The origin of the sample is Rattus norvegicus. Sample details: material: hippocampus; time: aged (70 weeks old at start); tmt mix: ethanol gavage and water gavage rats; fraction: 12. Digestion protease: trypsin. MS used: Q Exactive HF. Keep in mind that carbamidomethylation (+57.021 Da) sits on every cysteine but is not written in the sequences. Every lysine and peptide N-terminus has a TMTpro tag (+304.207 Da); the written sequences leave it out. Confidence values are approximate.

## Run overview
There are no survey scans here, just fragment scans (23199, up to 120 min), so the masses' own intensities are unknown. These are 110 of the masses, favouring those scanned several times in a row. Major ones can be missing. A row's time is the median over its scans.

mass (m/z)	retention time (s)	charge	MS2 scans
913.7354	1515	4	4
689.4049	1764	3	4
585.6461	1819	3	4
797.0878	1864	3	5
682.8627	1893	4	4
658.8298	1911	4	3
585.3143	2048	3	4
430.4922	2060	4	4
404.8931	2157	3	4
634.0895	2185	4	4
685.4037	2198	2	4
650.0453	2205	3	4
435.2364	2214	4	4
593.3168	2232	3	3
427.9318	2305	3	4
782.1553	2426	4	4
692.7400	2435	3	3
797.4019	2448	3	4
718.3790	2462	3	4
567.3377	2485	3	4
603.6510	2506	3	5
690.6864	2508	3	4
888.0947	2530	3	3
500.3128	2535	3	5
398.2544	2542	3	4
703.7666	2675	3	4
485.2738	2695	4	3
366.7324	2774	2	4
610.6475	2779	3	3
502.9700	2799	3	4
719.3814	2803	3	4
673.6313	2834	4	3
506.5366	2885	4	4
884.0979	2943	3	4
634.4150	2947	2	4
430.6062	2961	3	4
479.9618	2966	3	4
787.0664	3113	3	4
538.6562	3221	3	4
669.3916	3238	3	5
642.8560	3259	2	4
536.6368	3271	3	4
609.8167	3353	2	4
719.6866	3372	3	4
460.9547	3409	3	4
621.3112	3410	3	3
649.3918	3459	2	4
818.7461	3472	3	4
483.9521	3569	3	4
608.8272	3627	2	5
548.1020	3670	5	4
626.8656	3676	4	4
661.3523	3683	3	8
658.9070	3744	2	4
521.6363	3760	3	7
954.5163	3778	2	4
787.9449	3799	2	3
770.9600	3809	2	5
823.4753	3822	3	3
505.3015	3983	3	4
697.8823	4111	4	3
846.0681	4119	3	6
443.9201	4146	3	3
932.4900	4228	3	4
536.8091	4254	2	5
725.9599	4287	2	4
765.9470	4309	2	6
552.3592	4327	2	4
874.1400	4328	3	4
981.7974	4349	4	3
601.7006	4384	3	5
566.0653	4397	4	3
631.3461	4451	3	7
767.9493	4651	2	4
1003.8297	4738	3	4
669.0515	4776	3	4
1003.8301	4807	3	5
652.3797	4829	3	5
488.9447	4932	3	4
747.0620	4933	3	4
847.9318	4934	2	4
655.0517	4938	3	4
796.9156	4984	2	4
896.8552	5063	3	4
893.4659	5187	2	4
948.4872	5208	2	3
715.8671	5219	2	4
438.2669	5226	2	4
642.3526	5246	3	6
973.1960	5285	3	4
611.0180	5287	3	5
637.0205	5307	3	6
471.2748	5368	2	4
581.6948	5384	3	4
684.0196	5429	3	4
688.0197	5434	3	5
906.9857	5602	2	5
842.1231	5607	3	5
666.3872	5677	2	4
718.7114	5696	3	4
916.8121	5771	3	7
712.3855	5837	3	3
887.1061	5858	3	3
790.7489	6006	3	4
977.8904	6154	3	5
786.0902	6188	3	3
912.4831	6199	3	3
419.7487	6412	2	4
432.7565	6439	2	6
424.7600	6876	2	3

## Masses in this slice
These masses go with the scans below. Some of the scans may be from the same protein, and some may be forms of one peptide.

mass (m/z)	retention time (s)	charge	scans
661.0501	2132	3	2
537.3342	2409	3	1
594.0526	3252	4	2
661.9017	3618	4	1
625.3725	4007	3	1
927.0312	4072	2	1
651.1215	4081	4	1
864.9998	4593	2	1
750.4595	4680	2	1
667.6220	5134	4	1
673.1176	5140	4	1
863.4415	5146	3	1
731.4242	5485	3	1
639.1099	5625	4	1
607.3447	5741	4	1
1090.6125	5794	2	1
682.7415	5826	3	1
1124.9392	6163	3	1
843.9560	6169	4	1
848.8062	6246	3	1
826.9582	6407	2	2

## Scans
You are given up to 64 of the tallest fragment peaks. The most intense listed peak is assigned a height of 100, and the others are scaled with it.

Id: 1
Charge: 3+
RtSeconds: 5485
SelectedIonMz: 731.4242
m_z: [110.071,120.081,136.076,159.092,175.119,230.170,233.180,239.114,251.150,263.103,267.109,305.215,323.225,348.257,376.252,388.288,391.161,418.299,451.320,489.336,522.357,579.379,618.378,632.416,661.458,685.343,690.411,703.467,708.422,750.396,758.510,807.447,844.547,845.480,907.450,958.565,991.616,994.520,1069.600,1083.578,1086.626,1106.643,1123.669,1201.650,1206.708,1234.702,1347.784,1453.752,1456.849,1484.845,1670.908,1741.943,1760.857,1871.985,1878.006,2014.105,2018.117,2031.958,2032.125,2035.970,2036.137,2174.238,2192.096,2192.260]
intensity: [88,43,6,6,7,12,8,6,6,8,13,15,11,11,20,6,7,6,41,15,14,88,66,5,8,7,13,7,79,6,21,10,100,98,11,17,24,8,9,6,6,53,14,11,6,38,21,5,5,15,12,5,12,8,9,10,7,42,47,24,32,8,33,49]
Possible sequences:
- ALELLFDQLHEGAK, 99%
Source protein: Protein-L-isoaspartate(D-aspartate) O-methyltransferase (Pcmt1, P22062)
Assignments: y1 +K = 451.320, y2 +A = 522.357, y3 +G = 579.379, y4 +E = 708.422, y5 +H = 845.480, y6 +L = 958.565, y7 +Q = 1086.626, y8 +D = 1201.650, b1 +A = 376.252, b2 +L = 489.336, b3 +E = 618.378, b5 +LL = 844.547, b6 +F = 991.616, b7 +D = 1106.643, b8 +Q = 1234.702, b9 +L = 1347.784, b10 +H = 1484.845, b11++ +E = 807.447, b12 +G = 1670.908, b13 +A = 1741.943, y4-H2O = 690.411, y7-NH3 = 1069.600, a1 = 348.257, a8 = 1206.708, a10 = 1456.849, precursor = 2192.260, internal HE-CO = 239.114, internal LH = 251.150, internal FD = 263.103, internal HE = 267.109, internal FDQ = 391.161, immonium H = 110.071, immonium F = 120.081, intact tag = 305.215

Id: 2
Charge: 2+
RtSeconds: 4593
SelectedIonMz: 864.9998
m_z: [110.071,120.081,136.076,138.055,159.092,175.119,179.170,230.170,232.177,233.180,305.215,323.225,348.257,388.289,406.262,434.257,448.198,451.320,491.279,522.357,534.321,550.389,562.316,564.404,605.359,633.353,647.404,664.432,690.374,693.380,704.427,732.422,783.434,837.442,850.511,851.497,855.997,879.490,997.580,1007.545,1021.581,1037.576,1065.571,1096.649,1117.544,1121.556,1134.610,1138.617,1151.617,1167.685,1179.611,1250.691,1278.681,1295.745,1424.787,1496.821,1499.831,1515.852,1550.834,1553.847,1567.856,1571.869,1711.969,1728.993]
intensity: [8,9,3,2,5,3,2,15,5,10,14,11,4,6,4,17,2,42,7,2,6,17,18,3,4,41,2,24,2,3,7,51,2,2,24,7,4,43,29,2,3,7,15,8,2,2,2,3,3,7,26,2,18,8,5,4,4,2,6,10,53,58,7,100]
Possible sequences:
- EGAAVFWNVK, 99%
Source protein: Required for meiotic nuclear division 1 homolog (Rmnd1, E9PU34)
Assignments: y1 +K = 451.320, y2 +V = 550.389, y3 +N = 664.432, y4 +W = 850.511, y5 +F = 997.580, y6 +V = 1096.649, y7 +A = 1167.685, y9 +GA = 1295.745, b1 +E = 434.257, b2 +G = 491.279, b3 +A = 562.316, b4 +A = 633.353, b5 +V = 732.422, b6 +F = 879.490, b7 +W = 1065.571, b8 +N = 1179.611, b9 +V = 1278.681, y3-NH3 = 647.404, a1 = 406.262, a3 = 534.321, a4 = 605.359, a5 = 704.427, a6 = 851.497, a7 = 1037.576, a8 = 1151.617, a9 = 1250.691, precursor-H2O++ = 855.997, precursor = 1728.993, internal FWN = 448.198, immonium F = 120.081, immonium W = 159.092, intact tag = 305.215

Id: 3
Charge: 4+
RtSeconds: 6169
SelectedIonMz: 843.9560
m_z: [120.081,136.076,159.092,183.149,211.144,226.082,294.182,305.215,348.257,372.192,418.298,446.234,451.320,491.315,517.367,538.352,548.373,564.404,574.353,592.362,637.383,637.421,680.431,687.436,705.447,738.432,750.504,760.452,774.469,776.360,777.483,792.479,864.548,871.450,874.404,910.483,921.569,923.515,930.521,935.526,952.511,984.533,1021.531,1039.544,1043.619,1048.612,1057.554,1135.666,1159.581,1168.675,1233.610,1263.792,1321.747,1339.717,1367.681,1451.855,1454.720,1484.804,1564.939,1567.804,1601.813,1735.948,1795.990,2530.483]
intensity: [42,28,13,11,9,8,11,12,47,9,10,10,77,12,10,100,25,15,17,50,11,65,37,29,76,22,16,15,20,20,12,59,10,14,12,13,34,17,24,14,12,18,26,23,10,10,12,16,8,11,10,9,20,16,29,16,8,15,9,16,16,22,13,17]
Possible sequences:
- SVTISCSVGGDPLPTLYWDVGNLVSK, 99%
Source protein: BDNF/NT-3 growth factors receptor (Ntrk2, Q63604)
Assignments: y1 +K = 451.320, y2 +S = 538.352, y3 +V = 637.421, y4 +L = 750.504, y5 +N = 864.548, y6 +G = 921.569, y8 +DV = 1135.666, y9 +W = 1321.747, y10 +Y = 1484.804, y13 +PTL = 1795.990, b2 +SV = 491.315, b3 +T = 592.362, b4 +I = 705.447, b5 +S = 792.479, b6 +C = 952.511, b7 +S = 1039.544, b11 = 1367.681, b3-H2O = 574.353, b4-H2O = 687.436, b5-H2O = 774.469, b7-H2O = 1021.531, internal PL-CO = 183.149, internal PL = 211.144, internal PTLYWD = 776.360, immonium Y = 136.076, immonium W = 159.092, intact tag = 305.215

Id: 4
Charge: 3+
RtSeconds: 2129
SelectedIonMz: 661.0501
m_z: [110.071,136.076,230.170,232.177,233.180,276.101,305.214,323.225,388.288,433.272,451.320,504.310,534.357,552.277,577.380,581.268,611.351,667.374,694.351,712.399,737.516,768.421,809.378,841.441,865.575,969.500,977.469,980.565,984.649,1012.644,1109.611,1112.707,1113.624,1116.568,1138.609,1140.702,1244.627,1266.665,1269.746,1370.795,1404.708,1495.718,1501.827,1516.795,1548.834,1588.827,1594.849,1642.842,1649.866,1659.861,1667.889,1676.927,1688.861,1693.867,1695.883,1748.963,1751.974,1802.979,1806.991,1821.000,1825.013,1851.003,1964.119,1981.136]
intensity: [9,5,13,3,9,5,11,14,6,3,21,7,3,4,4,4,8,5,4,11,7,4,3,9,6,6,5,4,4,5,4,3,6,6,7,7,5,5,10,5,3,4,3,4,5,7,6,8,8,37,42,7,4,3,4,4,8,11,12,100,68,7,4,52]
Possible sequences:
- KQFQETCK, 99%
Source protein: Isoform 2 of Serine/threonine-protein kinase TAO2 (Taok2, Q9JLS3-2) (or a close relative)
Assignments: y1 +K = 451.320, y2 +C = 611.351, y3 +T = 712.399, y4 +E = 841.441, y5 +Q = 969.500, y6 +F = 1116.568, y7 +Q = 1244.627, b1 +K = 737.516, b2 +Q = 865.575, b3 +F = 1012.644, b4 +Q = 1140.702, b5 +E = 1269.746, b6 +T = 1370.795, a3 = 984.649, a4 = 1112.707, precursor = 1981.136, intact tag = 305.214

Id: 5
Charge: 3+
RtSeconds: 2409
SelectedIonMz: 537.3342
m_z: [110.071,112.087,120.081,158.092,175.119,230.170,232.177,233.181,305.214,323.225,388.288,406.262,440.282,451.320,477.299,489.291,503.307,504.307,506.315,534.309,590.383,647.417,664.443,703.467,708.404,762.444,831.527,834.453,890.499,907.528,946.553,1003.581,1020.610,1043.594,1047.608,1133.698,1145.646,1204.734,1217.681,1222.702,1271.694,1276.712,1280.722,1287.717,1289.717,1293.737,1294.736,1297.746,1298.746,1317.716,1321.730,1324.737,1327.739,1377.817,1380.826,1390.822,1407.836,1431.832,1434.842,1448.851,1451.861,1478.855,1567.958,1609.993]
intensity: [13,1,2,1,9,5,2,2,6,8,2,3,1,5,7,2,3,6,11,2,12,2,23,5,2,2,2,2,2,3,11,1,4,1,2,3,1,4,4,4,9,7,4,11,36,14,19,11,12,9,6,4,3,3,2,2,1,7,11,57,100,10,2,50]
Possible sequences:
- TALLQDGKR, 99%
Source protein: Protein DPCD (Dpcd, Q6AYM4)
Assignments: y1 +R = 175.119, y3 +GK = 664.443, y5 +QD = 907.528, y6 +L = 1020.610, y7 +L = 1133.698, y8 +A = 1204.734, b1 +T = 406.262, b2 +A = 477.299, b3 +L = 590.383, b4 +L = 703.467, b5 +Q = 831.527, b6 +D = 946.553, b7 +G = 1003.581, y1-NH3 = 158.092, y3-NH3 = 647.417, y4-NH3 = 762.444, y5-NH3 = 890.499, precursor = 1609.993, immonium R-NH3 = 112.087, intact tag = 305.214

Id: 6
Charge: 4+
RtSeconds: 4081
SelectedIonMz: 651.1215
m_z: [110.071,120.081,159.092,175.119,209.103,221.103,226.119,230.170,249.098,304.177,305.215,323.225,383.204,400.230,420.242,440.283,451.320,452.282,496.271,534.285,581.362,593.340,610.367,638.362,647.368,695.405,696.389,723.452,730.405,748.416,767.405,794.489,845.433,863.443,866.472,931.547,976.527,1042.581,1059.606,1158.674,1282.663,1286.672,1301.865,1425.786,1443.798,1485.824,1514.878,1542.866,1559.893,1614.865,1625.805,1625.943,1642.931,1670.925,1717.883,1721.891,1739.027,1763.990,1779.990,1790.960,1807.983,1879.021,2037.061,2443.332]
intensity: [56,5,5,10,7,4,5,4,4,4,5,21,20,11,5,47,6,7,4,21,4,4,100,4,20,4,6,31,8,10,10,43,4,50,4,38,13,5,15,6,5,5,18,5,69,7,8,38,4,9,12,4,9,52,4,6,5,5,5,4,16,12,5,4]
Possible sequences: unassigned

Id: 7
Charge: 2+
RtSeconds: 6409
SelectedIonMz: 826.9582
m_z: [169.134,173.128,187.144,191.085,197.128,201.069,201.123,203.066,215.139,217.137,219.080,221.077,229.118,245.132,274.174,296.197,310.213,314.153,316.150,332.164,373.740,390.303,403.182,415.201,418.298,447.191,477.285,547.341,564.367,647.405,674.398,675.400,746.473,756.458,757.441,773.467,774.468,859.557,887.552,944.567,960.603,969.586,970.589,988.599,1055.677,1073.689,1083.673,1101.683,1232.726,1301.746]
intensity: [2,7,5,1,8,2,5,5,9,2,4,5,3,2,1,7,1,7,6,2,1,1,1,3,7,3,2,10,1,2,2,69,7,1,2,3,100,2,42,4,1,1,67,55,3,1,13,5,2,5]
Possible sequences:
- LEQVITLMSLDS, 99%
Source protein: Plexin-A4 (Plxna4, D3ZES7)
Assignments: y2 +DS = 221.077, b1 +L = 418.298, b2 +E = 547.341, b3 +Q = 675.400, b4 +V = 774.468, b5 +I = 887.552, b6 +T = 988.599, b7 +L = 1101.683, b8 +M = 1232.726, y2-H2O = 203.066, y3-H2O = 316.150, y4-H2O = 403.182, b4-H2O = 756.458, b4-NH3 = 757.441, b6-H2O = 970.589, b7-H2O = 1083.673, b9-H2O = 1301.746, a1 = 390.303, a3 = 647.405, a4 = 746.473, a5 = 859.557, a6 = 960.603, a7 = 1073.689, internal SL-CO = 173.128, internal IT-CO = 187.144, internal MS-CO = 191.085, internal IT-H2O = 197.128, internal MS-H2O = 201.069, internal SL = 201.123, internal IT = 215.139, internal LM-CO = 217.137, internal MS = 219.080, internal LD = 229.118, internal LM = 245.132, internal LMS-H2O = 314.153, internal LMS = 332.164, internal MSLD = 447.191

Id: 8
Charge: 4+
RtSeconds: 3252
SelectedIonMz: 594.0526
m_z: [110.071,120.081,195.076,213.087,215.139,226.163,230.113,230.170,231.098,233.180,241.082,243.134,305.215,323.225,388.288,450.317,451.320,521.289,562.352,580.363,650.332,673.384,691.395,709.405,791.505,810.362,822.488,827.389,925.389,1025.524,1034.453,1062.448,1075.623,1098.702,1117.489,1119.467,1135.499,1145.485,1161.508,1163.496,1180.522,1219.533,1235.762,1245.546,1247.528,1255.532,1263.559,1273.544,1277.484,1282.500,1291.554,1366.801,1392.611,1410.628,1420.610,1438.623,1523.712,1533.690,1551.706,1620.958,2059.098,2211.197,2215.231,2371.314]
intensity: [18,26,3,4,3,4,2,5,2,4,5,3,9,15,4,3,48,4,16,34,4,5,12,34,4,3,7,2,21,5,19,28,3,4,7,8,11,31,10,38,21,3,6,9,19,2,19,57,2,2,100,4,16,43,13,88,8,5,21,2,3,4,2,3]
Possible sequences:
- SEECDHTQFLIEEK, 99%
Source protein: Guanylate cyclase soluble subunit beta-1 (Gucy1b1, P20595)
Assignments: y1 +K = 451.320, y1++ = 226.163, y2 +E = 580.363, y3 +E = 709.405, y4 +I = 822.488, b2 +SE = 521.289, b3 +E = 650.332, b4 +C = 810.362, b5 +D = 925.389, b6 +H = 1062.448, b7 +T = 1163.496, b8 +Q = 1291.554, b9 +F = 1438.623, b10 +L = 1551.706, y2-H2O = 562.352, y3-H2O = 691.395, b7-H2O = 1145.485, b8-H2O = 1273.544, b9-H2O = 1420.610, b10-H2O = 1533.690, a6 = 1034.453, a7 = 1135.499, a8 = 1263.559, a9 = 1410.628, a10 = 1523.712, internal IE-CO = 215.139, internal TQ = 230.113, internal IE = 243.134, immonium H = 110.071, immonium F = 120.081, intact tag = 305.215

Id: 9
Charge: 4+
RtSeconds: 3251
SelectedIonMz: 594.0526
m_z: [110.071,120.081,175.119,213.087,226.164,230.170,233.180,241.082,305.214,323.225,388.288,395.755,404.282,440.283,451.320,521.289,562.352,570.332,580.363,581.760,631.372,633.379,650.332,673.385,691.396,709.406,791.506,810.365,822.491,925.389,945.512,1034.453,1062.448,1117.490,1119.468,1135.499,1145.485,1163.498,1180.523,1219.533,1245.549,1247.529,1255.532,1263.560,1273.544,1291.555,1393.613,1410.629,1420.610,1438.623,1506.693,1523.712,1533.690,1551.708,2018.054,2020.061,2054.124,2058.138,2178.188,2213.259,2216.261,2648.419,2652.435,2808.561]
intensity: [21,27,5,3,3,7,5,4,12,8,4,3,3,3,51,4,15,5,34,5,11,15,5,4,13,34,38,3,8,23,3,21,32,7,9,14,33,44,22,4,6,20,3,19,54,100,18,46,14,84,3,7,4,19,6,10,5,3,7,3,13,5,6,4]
The same precursor as scan 8 and at about the same time. The peaks in common include that scan's b8, b9, b10, y1, y1++, y2, y3 and y4.
Possible sequences:
- SEECDHTQFLIEEK, 99%
Source protein: Guanylate cyclase soluble subunit beta-1 (Gucy1b1, P20595)
Assignments: y1 +K = 451.320, y1++ = 226.164, y2 +E = 580.363, y3 +E = 709.406, y4 +I = 822.491, b2 +SE = 521.289, b3 +E = 650.332, b4 +C = 810.365, b5 +D = 925.389, b6 +H = 1062.448, b7 +T = 1163.498, b8 +Q = 1291.555, b9 +F = 1438.623, b10 +L = 1551.708, y2-H2O = 562.352, y3-H2O = 691.396, b7-H2O = 1145.485, b8-H2O = 1273.544, b9-H2O = 1420.610, b10-H2O = 1533.690, a6 = 1034.453, a7 = 1135.499, a8 = 1263.560, a9 = 1410.629, a10 = 1523.712, immonium H = 110.071, immonium F = 120.081, intact tag = 305.214

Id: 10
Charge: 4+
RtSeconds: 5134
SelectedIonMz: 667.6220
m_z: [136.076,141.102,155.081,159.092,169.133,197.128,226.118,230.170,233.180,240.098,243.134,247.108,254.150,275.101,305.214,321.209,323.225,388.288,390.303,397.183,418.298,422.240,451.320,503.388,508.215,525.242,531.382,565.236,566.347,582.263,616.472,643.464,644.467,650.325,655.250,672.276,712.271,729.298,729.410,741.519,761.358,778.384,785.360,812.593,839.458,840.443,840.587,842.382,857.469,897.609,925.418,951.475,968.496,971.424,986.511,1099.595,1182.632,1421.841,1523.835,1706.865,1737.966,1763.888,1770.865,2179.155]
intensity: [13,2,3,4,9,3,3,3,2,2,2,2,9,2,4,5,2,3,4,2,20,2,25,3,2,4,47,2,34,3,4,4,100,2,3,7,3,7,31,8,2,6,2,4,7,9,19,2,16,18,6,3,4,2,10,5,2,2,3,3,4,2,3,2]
Possible sequences:
- LILPVGPAGGNQM[Oxidation]LEQYDK, 99%
Source protein: Protein-L-isoaspartate(D-aspartate) O-methyltransferase (Pcmt1, P22062)
Assignments: y1 +K = 451.320, y2 +D = 566.347, y3 +Y = 729.410, y4 +Q = 857.469, y5 +E = 986.511, y6 +L = 1099.595, y13 = 1770.865, b1 +L = 418.298, b2 +I = 531.382, b3 +L = 644.467, b4 +P = 741.519, b5 +V = 840.587, b6 +G = 897.609, b12 = 1421.841, y4-H2O = 839.458, y4-NH3 = 840.443, y5-H2O = 968.496, y7-CH4SO = 1182.632, y13-CH4SO = 1706.865, y14-CH4SO = 1763.888, a1 = 390.303, a2 = 503.388, a3 = 616.472, a5 = 812.593, internal GP = 155.081, internal PV-CO = 169.133, internal PV = 197.128, internal GPA = 226.118, internal LE = 243.134, internal PVG = 254.150, internal PAGGN = 397.183, internal PVGPA = 422.240, internal PAGGNQ = 525.242, immonium Y = 136.076, intact tag = 305.214

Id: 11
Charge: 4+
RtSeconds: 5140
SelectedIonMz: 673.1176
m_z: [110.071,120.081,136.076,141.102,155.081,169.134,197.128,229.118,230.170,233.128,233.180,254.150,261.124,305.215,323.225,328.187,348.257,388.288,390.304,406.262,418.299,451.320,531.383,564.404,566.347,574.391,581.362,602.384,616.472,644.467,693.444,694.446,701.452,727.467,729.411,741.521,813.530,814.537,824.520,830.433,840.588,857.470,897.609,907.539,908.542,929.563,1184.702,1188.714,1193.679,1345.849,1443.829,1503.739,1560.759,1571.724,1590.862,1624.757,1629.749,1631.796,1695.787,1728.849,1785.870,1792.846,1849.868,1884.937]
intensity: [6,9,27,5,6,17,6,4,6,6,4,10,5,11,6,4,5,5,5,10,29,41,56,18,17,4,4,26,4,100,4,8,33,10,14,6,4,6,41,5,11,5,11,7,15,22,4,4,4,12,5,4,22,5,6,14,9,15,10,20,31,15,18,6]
Possible sequences: none found

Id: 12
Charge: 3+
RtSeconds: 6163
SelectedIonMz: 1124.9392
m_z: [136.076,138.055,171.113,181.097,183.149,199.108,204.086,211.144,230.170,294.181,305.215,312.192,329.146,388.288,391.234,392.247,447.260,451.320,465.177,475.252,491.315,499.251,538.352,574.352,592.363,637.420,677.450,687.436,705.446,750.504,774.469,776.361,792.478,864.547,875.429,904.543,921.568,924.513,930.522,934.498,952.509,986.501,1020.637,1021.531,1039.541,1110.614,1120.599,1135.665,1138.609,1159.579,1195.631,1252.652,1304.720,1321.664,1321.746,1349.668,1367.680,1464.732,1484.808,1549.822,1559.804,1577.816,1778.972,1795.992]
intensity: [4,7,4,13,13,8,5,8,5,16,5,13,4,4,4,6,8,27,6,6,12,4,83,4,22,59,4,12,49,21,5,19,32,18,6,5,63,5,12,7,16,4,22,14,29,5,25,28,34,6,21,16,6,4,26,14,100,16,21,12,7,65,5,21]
Same neutral mass as scan 3, at another charge and at about the same time. The peaks in common include that scan's y3, y4, y5, y6, y8, y9, y10 and y13.
Possible sequences:
- SVTISCSVGGDPLPTLYWDVGNLVSK, 99%
Source protein: BDNF/NT-3 growth factors receptor (Ntrk2, Q63604)
Assignments: y1 +K = 451.320, y2 +S = 538.352, y3 +V = 637.420, y4 +L = 750.504, y5 +N = 864.547, y6 +G = 921.568, y7 +V = 1020.637, y8 +D = 1135.665, y9 +W = 1321.746, y10 +Y = 1484.808, y13 +PTL = 1795.992, b1 +S = 392.247, b2 +V = 491.315, b3 +T = 592.363, b4 +I = 705.446, b5 +S = 792.478, b6 +C = 952.509, b7 +S = 1039.541, b8 +V = 1138.609, b9 +G = 1195.631, b10 +G = 1252.652, b11 +D = 1367.680, b12 +P = 1464.732, b13 +L = 1577.816, y6-NH3 = 904.543, y9-NH3 = 1304.720, y13-NH3 = 1778.972, b3-H2O = 574.352, b4-H2O = 687.436, b5-H2O = 774.469, b6-H2O = 934.498, b7-H2O = 1021.531, b8-H2O = 1120.599, b11-H2O = 1349.668, b13-H2O = 1559.804, a4 = 677.450, a6 = 924.513, a8 = 1110.614, a13 = 1549.822, internal PT-CO = 171.113, internal PT-H2O = 181.097, internal PL-CO = 183.149, internal PT = 199.108, internal PL = 211.144, internal LPT-H2O = 294.181, internal LPT = 312.192, internal VGGD = 329.146, internal YWD = 465.177, internal PTLY = 475.252, internal PTLYWD = 776.361, immonium Y = 136.076, intact tag = 305.215

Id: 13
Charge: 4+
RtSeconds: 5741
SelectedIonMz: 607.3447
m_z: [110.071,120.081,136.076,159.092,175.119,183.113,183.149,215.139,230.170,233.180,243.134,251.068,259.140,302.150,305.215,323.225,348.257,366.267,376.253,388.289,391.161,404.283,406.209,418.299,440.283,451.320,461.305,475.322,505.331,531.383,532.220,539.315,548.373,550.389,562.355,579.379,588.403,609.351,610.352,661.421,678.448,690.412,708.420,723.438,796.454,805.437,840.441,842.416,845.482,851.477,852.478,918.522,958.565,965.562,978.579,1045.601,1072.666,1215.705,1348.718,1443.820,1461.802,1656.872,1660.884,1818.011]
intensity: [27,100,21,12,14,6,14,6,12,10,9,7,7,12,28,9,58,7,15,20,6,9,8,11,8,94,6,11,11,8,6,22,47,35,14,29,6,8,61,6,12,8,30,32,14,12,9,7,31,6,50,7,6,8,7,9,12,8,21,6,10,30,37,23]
Relative to scan 1, the neutral mass is about 234.10 Da heavier. Recurring here: scan 1's b1, y1, y3, y4, y5 and y6. Moved by the same mass: that scan's b2 to 723.438 (b4 here), b3 to 852.478 (b5 here).
Possible sequences:
- AYALELLFDQLHEGAK, 99%
Source protein: Protein-L-isoaspartate(D-aspartate) O-methyltransferase (Pcmt1, P22062)
Assignments: y1 +K = 451.320, y3 +GA = 579.379, y4 +E = 708.420, y5 +H = 845.482, y6 +L = 958.565, y9 +FDQ = 1348.718, y10 +L = 1461.802, b1 +A = 376.253, b2 +Y = 539.315, b3 +A = 610.352, b4 +L = 723.438, b5 +E = 852.478, b6 +L = 965.562, y2-NH3 = 505.331, y3-NH3 = 562.355, y4-H2O = 690.412, a1 = 348.257, internal LE-CO = 215.139, internal LE = 243.134, internal FDQ = 391.161, immonium H = 110.071, immonium F = 120.081, immonium Y = 136.076, intact tag = 305.215

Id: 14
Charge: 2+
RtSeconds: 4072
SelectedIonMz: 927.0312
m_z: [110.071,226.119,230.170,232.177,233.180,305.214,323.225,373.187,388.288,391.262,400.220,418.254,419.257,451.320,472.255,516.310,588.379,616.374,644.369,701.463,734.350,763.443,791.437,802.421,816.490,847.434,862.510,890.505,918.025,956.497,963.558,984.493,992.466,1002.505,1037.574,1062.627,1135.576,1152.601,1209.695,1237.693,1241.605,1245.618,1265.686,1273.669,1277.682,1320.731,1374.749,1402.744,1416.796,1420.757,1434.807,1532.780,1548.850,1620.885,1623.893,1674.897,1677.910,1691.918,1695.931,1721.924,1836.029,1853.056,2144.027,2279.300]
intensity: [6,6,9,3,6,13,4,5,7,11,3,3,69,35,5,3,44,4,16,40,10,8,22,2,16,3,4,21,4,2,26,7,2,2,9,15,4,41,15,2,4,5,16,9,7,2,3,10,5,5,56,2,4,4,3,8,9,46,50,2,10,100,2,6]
Possible sequences:
- NPQFVFDIHK, 99%
Source protein: Plexin-A4 (Plxna4, D3ZES7)
Assignments: y1 +K = 451.320, y2 +H = 588.379, y3 +I = 701.463, y4 +D = 816.490, y5 +F = 963.558, y6 +V = 1062.627, y7 +F = 1209.695, y9 +PQ = 1434.807, b1 +N = 419.257, b2 +P = 516.310, b3 +Q = 644.369, b4 +F = 791.437, b5 +V = 890.505, b6 +F = 1037.574, b7 +D = 1152.601, b8 +I = 1265.686, b9 +H = 1402.744, y8-NH3 = 1320.731, y9-H2O = 1416.796, b7-NH3 = 1135.576, a1 = 391.262, a3 = 616.374, a4 = 763.443, a5 = 862.510, a8 = 1237.693, a9 = 1374.749, precursor-H2O++ = 918.025, precursor = 1853.056, internal PQ = 226.119, internal PQF = 373.187, internal PQFV = 472.255, internal PQFVFD = 734.350, immonium H = 110.071, intact tag = 305.214

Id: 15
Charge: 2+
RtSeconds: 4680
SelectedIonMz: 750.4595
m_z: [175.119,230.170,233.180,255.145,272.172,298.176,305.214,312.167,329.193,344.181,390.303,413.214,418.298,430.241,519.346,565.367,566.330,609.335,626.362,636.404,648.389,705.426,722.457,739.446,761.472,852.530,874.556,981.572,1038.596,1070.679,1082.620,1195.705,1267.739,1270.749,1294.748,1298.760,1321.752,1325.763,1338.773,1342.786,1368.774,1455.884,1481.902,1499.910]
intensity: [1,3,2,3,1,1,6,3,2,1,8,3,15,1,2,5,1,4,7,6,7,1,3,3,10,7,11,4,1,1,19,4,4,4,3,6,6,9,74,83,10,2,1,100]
Possible sequences:
- ITEIIPVTGPR, 99%
Source protein: Plexin-A4 (Plxna4, D3ZES7)
Assignments: y1 +R = 175.119, y2 +P = 272.172, y3 +G = 329.193, y4 +T = 430.241, y6 +PV = 626.362, y7 +I = 739.446, y8 +I = 852.530, y9 +E = 981.572, y10 +T = 1082.620, b1 +I = 418.298, b2 +T = 519.346, b3 +E = 648.389, b4 +I = 761.472, b5 +I = 874.556, b7 +PV = 1070.679, y2-NH3 = 255.145, y3-NH3 = 312.167, y4-NH3 = 413.214, y6-NH3 = 609.335, a1 = 390.303, precursor = 1499.910, internal PVT = 298.176, internal TEI = 344.181, intact tag = 305.214

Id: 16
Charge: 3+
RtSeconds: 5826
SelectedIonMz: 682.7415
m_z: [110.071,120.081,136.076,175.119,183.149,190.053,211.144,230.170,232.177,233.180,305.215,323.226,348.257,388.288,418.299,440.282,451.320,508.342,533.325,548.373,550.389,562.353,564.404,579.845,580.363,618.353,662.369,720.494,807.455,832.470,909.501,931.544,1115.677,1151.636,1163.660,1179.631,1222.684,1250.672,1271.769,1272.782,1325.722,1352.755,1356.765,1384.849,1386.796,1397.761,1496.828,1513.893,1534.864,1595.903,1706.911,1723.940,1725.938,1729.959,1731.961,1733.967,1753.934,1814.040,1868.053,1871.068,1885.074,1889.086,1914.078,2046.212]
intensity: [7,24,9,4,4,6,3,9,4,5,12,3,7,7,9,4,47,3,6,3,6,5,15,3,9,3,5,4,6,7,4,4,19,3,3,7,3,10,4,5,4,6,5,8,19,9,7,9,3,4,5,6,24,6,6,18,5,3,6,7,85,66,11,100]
Possible sequences: no peptide assigned

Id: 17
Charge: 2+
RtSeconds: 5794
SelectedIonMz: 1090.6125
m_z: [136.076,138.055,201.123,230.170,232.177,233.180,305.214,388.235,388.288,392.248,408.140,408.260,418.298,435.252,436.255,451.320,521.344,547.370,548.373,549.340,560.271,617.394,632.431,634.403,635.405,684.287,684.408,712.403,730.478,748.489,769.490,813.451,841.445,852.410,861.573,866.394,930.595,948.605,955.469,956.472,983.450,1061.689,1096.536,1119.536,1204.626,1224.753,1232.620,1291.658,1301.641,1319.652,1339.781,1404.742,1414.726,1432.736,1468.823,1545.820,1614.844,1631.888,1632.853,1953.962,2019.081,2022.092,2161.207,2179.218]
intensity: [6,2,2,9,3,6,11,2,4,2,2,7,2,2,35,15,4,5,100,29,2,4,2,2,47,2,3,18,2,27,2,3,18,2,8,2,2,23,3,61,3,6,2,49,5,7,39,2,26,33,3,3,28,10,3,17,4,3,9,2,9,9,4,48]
Possible sequences:
- MIYEDYISILSPK, 99%
Source protein: Regulator of G-protein signaling 17 (Predicted), isoform CRA_a (Rgs17, A6KIP2)
Assignments: y1 +K = 451.320, y2 +P = 548.373, y3 +S = 635.405, y4 +L = 748.489, y5 +I = 861.573, y6 +S = 948.605, y7 +I = 1061.689, y8 +Y = 1224.753, y9 +D = 1339.781, y10 +E = 1468.823, y11 +Y = 1631.888, b1 +M = 436.255, b2 +I = 549.340, b3 +Y = 712.403, b4 +E = 841.445, b5 +D = 956.472, b6 +Y = 1119.536, b7 +I = 1232.620, b8 +S = 1319.652, b9 +I = 1432.736, b10 +L = 1545.820, b11 +S = 1632.853, y3-H2O = 617.394, y4-H2O = 730.478, y6-H2O = 930.595, b8-H2O = 1301.641, b9-H2O = 1414.726, b11-H2O = 1614.844, a1 = 408.260, a2 = 521.344, a3 = 684.408, a4 = 813.451, a7 = 1204.626, a8 = 1291.658, a9 = 1404.742, internal IS = 201.123, internal YED = 408.140, immonium Y = 136.076, intact tag = 305.214

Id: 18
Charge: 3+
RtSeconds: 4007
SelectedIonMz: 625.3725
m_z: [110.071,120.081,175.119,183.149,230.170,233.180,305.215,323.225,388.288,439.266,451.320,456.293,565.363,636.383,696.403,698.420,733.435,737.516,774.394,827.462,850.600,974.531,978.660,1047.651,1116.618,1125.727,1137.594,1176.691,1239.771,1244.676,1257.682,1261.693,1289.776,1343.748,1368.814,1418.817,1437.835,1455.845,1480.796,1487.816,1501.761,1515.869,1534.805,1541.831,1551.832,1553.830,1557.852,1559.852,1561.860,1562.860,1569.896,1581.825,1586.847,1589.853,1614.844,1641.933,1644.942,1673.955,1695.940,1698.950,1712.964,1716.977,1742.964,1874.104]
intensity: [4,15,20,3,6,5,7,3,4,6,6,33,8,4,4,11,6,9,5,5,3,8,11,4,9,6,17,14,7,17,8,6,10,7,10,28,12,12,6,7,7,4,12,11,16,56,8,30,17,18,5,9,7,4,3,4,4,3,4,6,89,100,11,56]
Possible sequences:
- KYFELEPLAR, 99%
Source protein: ADP-ribosylation factor like GTPase 15 (Arl15, A0ABK0LJG8)
Assignments: y1 +R = 175.119, y4 +PLA = 456.293, y6 +LE = 698.420, y7 +E = 827.462, y8 +F = 974.531, y9 +Y = 1137.594, b1 +K = 737.516, b3 +YF = 1047.651, b4 +E = 1176.691, b5 +L = 1289.776, b6 +E = 1418.817, b7 +P = 1515.869, y4-NH3 = 439.266, b5-H2O++ = 636.383, precursor = 1874.104, immonium F = 120.081, intact tag = 305.215

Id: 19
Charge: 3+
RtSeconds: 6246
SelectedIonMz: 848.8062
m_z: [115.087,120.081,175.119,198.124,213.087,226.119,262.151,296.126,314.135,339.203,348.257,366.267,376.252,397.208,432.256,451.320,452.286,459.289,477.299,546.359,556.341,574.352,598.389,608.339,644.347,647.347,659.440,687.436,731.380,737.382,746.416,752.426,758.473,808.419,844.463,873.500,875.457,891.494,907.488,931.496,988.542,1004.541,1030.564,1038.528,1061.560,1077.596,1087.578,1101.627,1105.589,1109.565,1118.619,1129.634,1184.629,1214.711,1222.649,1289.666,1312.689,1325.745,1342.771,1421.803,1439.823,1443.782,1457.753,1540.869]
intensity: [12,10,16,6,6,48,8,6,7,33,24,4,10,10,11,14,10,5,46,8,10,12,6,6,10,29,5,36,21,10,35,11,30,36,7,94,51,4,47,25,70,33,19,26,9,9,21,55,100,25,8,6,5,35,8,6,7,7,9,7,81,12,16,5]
Possible sequences:
- ATPLADMTPQLLLEVSQGLSR, 99%
Source protein: Talin rod domain-containing protein 1 (Tlnrd1, F7FGC8)
Assignments: y1 +R = 175.119, y2 +S = 262.151, y4 +GL = 432.256, y6 +SQ = 647.347, y7 +V = 746.416, y8 +E = 875.457, y9 +L = 988.542, y10 +L = 1101.627, y11 +L = 1214.711, y12 +Q = 1342.771, y13 +P = 1439.823, y14 +T = 1540.869, b1 +A = 376.252, b2 +T = 477.299, b3 +P = 574.352, b4 +L = 687.436, b5 +A = 758.473, b6 +D = 873.500, b7 +M = 1004.541, b8 +T = 1105.589, b11 +PQL = 1443.782, y12-NH3 = 1325.745, y13-H2O = 1421.803, b2-H2O = 459.289, b3-H2O = 556.341, b8-H2O = 1087.578, b9-H2O = 1184.629, b10-H2O = 1312.689, a1 = 348.257, a3 = 546.359, a4 = 659.440, a8 = 1077.596, internal PQ-CO = 198.124, internal PQ = 226.119, internal PQL = 339.203, internal PLAD = 397.208, internal PQLL = 452.286
Apparently also in the isolation window: M[Oxidation]GVEAVMALLEGTPDTPACVVSLSGNQAVR/4 at m/z 848.93, with b3 = 608.339, y6 = 644.347, y7 = 731.380, b4 = 737.382, b5 = 808.419, y8 = 844.463, b6 = 907.488, y9 = 931.496, y10 = 1030.564, b7 = 1038.528, b8 = 1109.565, y11 = 1129.634, b9 = 1222.649, y12 = 1289.666, y14 = 1457.753

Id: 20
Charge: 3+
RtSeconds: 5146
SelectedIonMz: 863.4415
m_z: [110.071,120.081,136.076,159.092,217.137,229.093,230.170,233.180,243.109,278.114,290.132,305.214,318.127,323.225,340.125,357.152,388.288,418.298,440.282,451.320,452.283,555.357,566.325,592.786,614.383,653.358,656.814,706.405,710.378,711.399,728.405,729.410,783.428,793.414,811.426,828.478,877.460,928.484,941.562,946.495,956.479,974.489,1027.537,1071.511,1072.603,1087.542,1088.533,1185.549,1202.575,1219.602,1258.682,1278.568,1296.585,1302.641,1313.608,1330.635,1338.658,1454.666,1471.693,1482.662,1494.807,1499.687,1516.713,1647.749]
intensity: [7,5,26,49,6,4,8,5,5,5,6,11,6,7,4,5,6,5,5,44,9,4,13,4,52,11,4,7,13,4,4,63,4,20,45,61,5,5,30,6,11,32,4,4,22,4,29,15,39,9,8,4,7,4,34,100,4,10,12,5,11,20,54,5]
Possible sequences:
- FNSGTYNNQWMIVDYK, 99%
Source protein: Putative phospholipase B-like 2 (Plbd2, Q4QQW8)
Assignments: y1 +K = 451.320, y2 +Y = 614.383, y3 +D = 729.410, y4 +V = 828.478, y5 +I = 941.562, y6 +M = 1072.603, y7 +W = 1258.682, b1 +F = 452.283, b2 +N = 566.325, b3 +S = 653.358, b4 +G = 710.378, b5 +T = 811.426, b6 +Y = 974.489, b7 +N = 1088.533, b8 +N = 1202.575, b9 +Q = 1330.635, b10 +W = 1516.713, b11 +M = 1647.749, y3-H2O = 711.399, b5-H2O = 793.414, b6-H2O = 956.479, b7-NH3 = 1071.511, b8-NH3 = 1185.549, b9-NH3 = 1313.608, b10-NH3 = 1499.687, a5 = 783.428, a6 = 946.495, a9 = 1302.641, internal NN = 229.093, internal NQ = 243.109, internal YN = 278.114, internal WM-CO = 290.132, internal WM = 318.127, internal NNQ = 357.152, immonium F = 120.081, immonium Y = 136.076, immonium W = 159.092, intact tag = 305.214

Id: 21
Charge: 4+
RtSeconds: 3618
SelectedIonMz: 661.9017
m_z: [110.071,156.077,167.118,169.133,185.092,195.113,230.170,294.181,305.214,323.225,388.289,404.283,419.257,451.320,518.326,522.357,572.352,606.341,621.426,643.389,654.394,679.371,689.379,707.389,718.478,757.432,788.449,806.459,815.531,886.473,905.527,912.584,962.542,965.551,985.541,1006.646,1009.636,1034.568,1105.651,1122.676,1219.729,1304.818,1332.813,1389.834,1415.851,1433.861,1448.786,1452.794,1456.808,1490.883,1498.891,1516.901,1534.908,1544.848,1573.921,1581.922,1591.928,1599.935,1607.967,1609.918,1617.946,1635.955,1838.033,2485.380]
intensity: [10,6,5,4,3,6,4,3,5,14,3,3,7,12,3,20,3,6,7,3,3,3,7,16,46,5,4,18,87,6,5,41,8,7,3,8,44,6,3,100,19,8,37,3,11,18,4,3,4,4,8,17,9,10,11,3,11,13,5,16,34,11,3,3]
Possible sequences:
- NVGKDPLTTTPPPPVAK, 99%
Source protein: ArfGAP with SH3 domain, ankyrin repeat and PH domain 2 (Asap2, A0A8I5ZL33)
Assignments: y1 +K = 451.320, y2 +A = 522.357, y3 +V = 621.426, y4 +P = 718.478, y5 +P = 815.531, y6 +P = 912.584, y7 +P = 1009.636, b1 +N = 419.257, b2 +V = 518.326, b5 +GKD = 1122.676, b6 +P = 1219.729, b7 +L = 1332.813, b8 +T = 1433.861, b9 +T = 1534.908, b10 +T = 1635.955, b5-NH3 = 1105.651, b8-H2O = 1415.851, b9-H2O = 1516.901, b10-H2O = 1617.946, a7 = 1304.818, a10 = 1607.967, internal PP-CO = 167.118, internal PP = 195.113, internal PPV = 294.181, intact tag = 305.214

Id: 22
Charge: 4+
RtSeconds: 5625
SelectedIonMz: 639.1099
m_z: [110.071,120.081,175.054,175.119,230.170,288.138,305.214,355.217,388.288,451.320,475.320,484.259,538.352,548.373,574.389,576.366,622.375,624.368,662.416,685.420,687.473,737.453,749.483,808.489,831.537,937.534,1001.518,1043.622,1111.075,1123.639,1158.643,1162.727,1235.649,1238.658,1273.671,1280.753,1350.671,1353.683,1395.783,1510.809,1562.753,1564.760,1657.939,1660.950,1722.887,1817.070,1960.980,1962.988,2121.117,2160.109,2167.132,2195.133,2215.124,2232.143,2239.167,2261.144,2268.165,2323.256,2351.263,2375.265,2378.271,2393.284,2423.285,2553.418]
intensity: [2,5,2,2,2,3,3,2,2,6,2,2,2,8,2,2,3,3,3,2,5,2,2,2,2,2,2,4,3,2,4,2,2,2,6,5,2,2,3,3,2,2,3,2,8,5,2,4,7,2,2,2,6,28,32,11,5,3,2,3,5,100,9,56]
Possible sequences: no reliable match

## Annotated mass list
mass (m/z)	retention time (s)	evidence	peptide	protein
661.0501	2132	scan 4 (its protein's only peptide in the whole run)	KQFQETCK	Taok2 (or a close relative) (rests on one peptide)
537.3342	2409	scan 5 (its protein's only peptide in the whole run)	TALLQDGKR	Dpcd (rests on one peptide)
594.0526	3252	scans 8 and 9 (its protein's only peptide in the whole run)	SEECDHTQFLIEEK	Gucy1b1 (rests on one peptide)
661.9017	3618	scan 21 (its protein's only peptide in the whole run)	NVGKDPLTTTPPPPVAK	Asap2 (rests on one peptide)
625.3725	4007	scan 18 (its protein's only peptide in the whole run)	KYFELEPLAR	Arl15 (rests on one peptide)
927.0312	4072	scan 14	NPQFVFDIHK	Plxna4
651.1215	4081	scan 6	unknown	-
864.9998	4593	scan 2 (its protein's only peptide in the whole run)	EGAAVFWNVK	Rmnd1 (rests on one peptide)
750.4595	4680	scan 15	ITEIIPVTGPR	Plxna4
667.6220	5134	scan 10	LILPVGPAGGNQM[Oxidation]LEQYDK	Pcmt1
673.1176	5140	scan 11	unknown	-
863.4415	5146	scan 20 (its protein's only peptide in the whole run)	FNSGTYNNQWMIVDYK	Plbd2 (rests on one peptide)
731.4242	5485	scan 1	ALELLFDQLHEGAK	Pcmt1
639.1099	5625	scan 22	unknown	-
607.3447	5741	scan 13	AYALELLFDQLHEGAK	Pcmt1
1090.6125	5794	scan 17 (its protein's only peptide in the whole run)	MIYEDYISILSPK	Rgs17 (rests on one peptide)
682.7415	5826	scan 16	unknown	-
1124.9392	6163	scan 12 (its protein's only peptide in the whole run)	SVTISCSVGGDPLPTLYWDVGNLVSK	Ntrk2 (rests on one peptide)
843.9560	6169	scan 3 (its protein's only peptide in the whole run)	SVTISCSVGGDPLPTLYWDVGNLVSK	Ntrk2 (rests on one peptide)
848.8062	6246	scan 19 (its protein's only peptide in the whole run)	ATPLADMTPQLLLEVSQGLSR	Tlnrd1 (rests on one peptide)
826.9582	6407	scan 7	LEQVITLMSLDS	Plxna4

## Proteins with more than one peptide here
- Scans 1, 10 and 13: 3 peptides of Protein-L-isoaspartate(D-aspartate) O-methyltransferase (Pcmt1, P22062). These scans cover residues 66-81 and 179-197 of its 227 residues.
- Scans 7, 14 and 15: 3 peptides of Plexin-A4 (Plxna4, D3ZES7). These scans cover residues 859-869, 1753-1762 and 1882-1893 of its 1893 residues.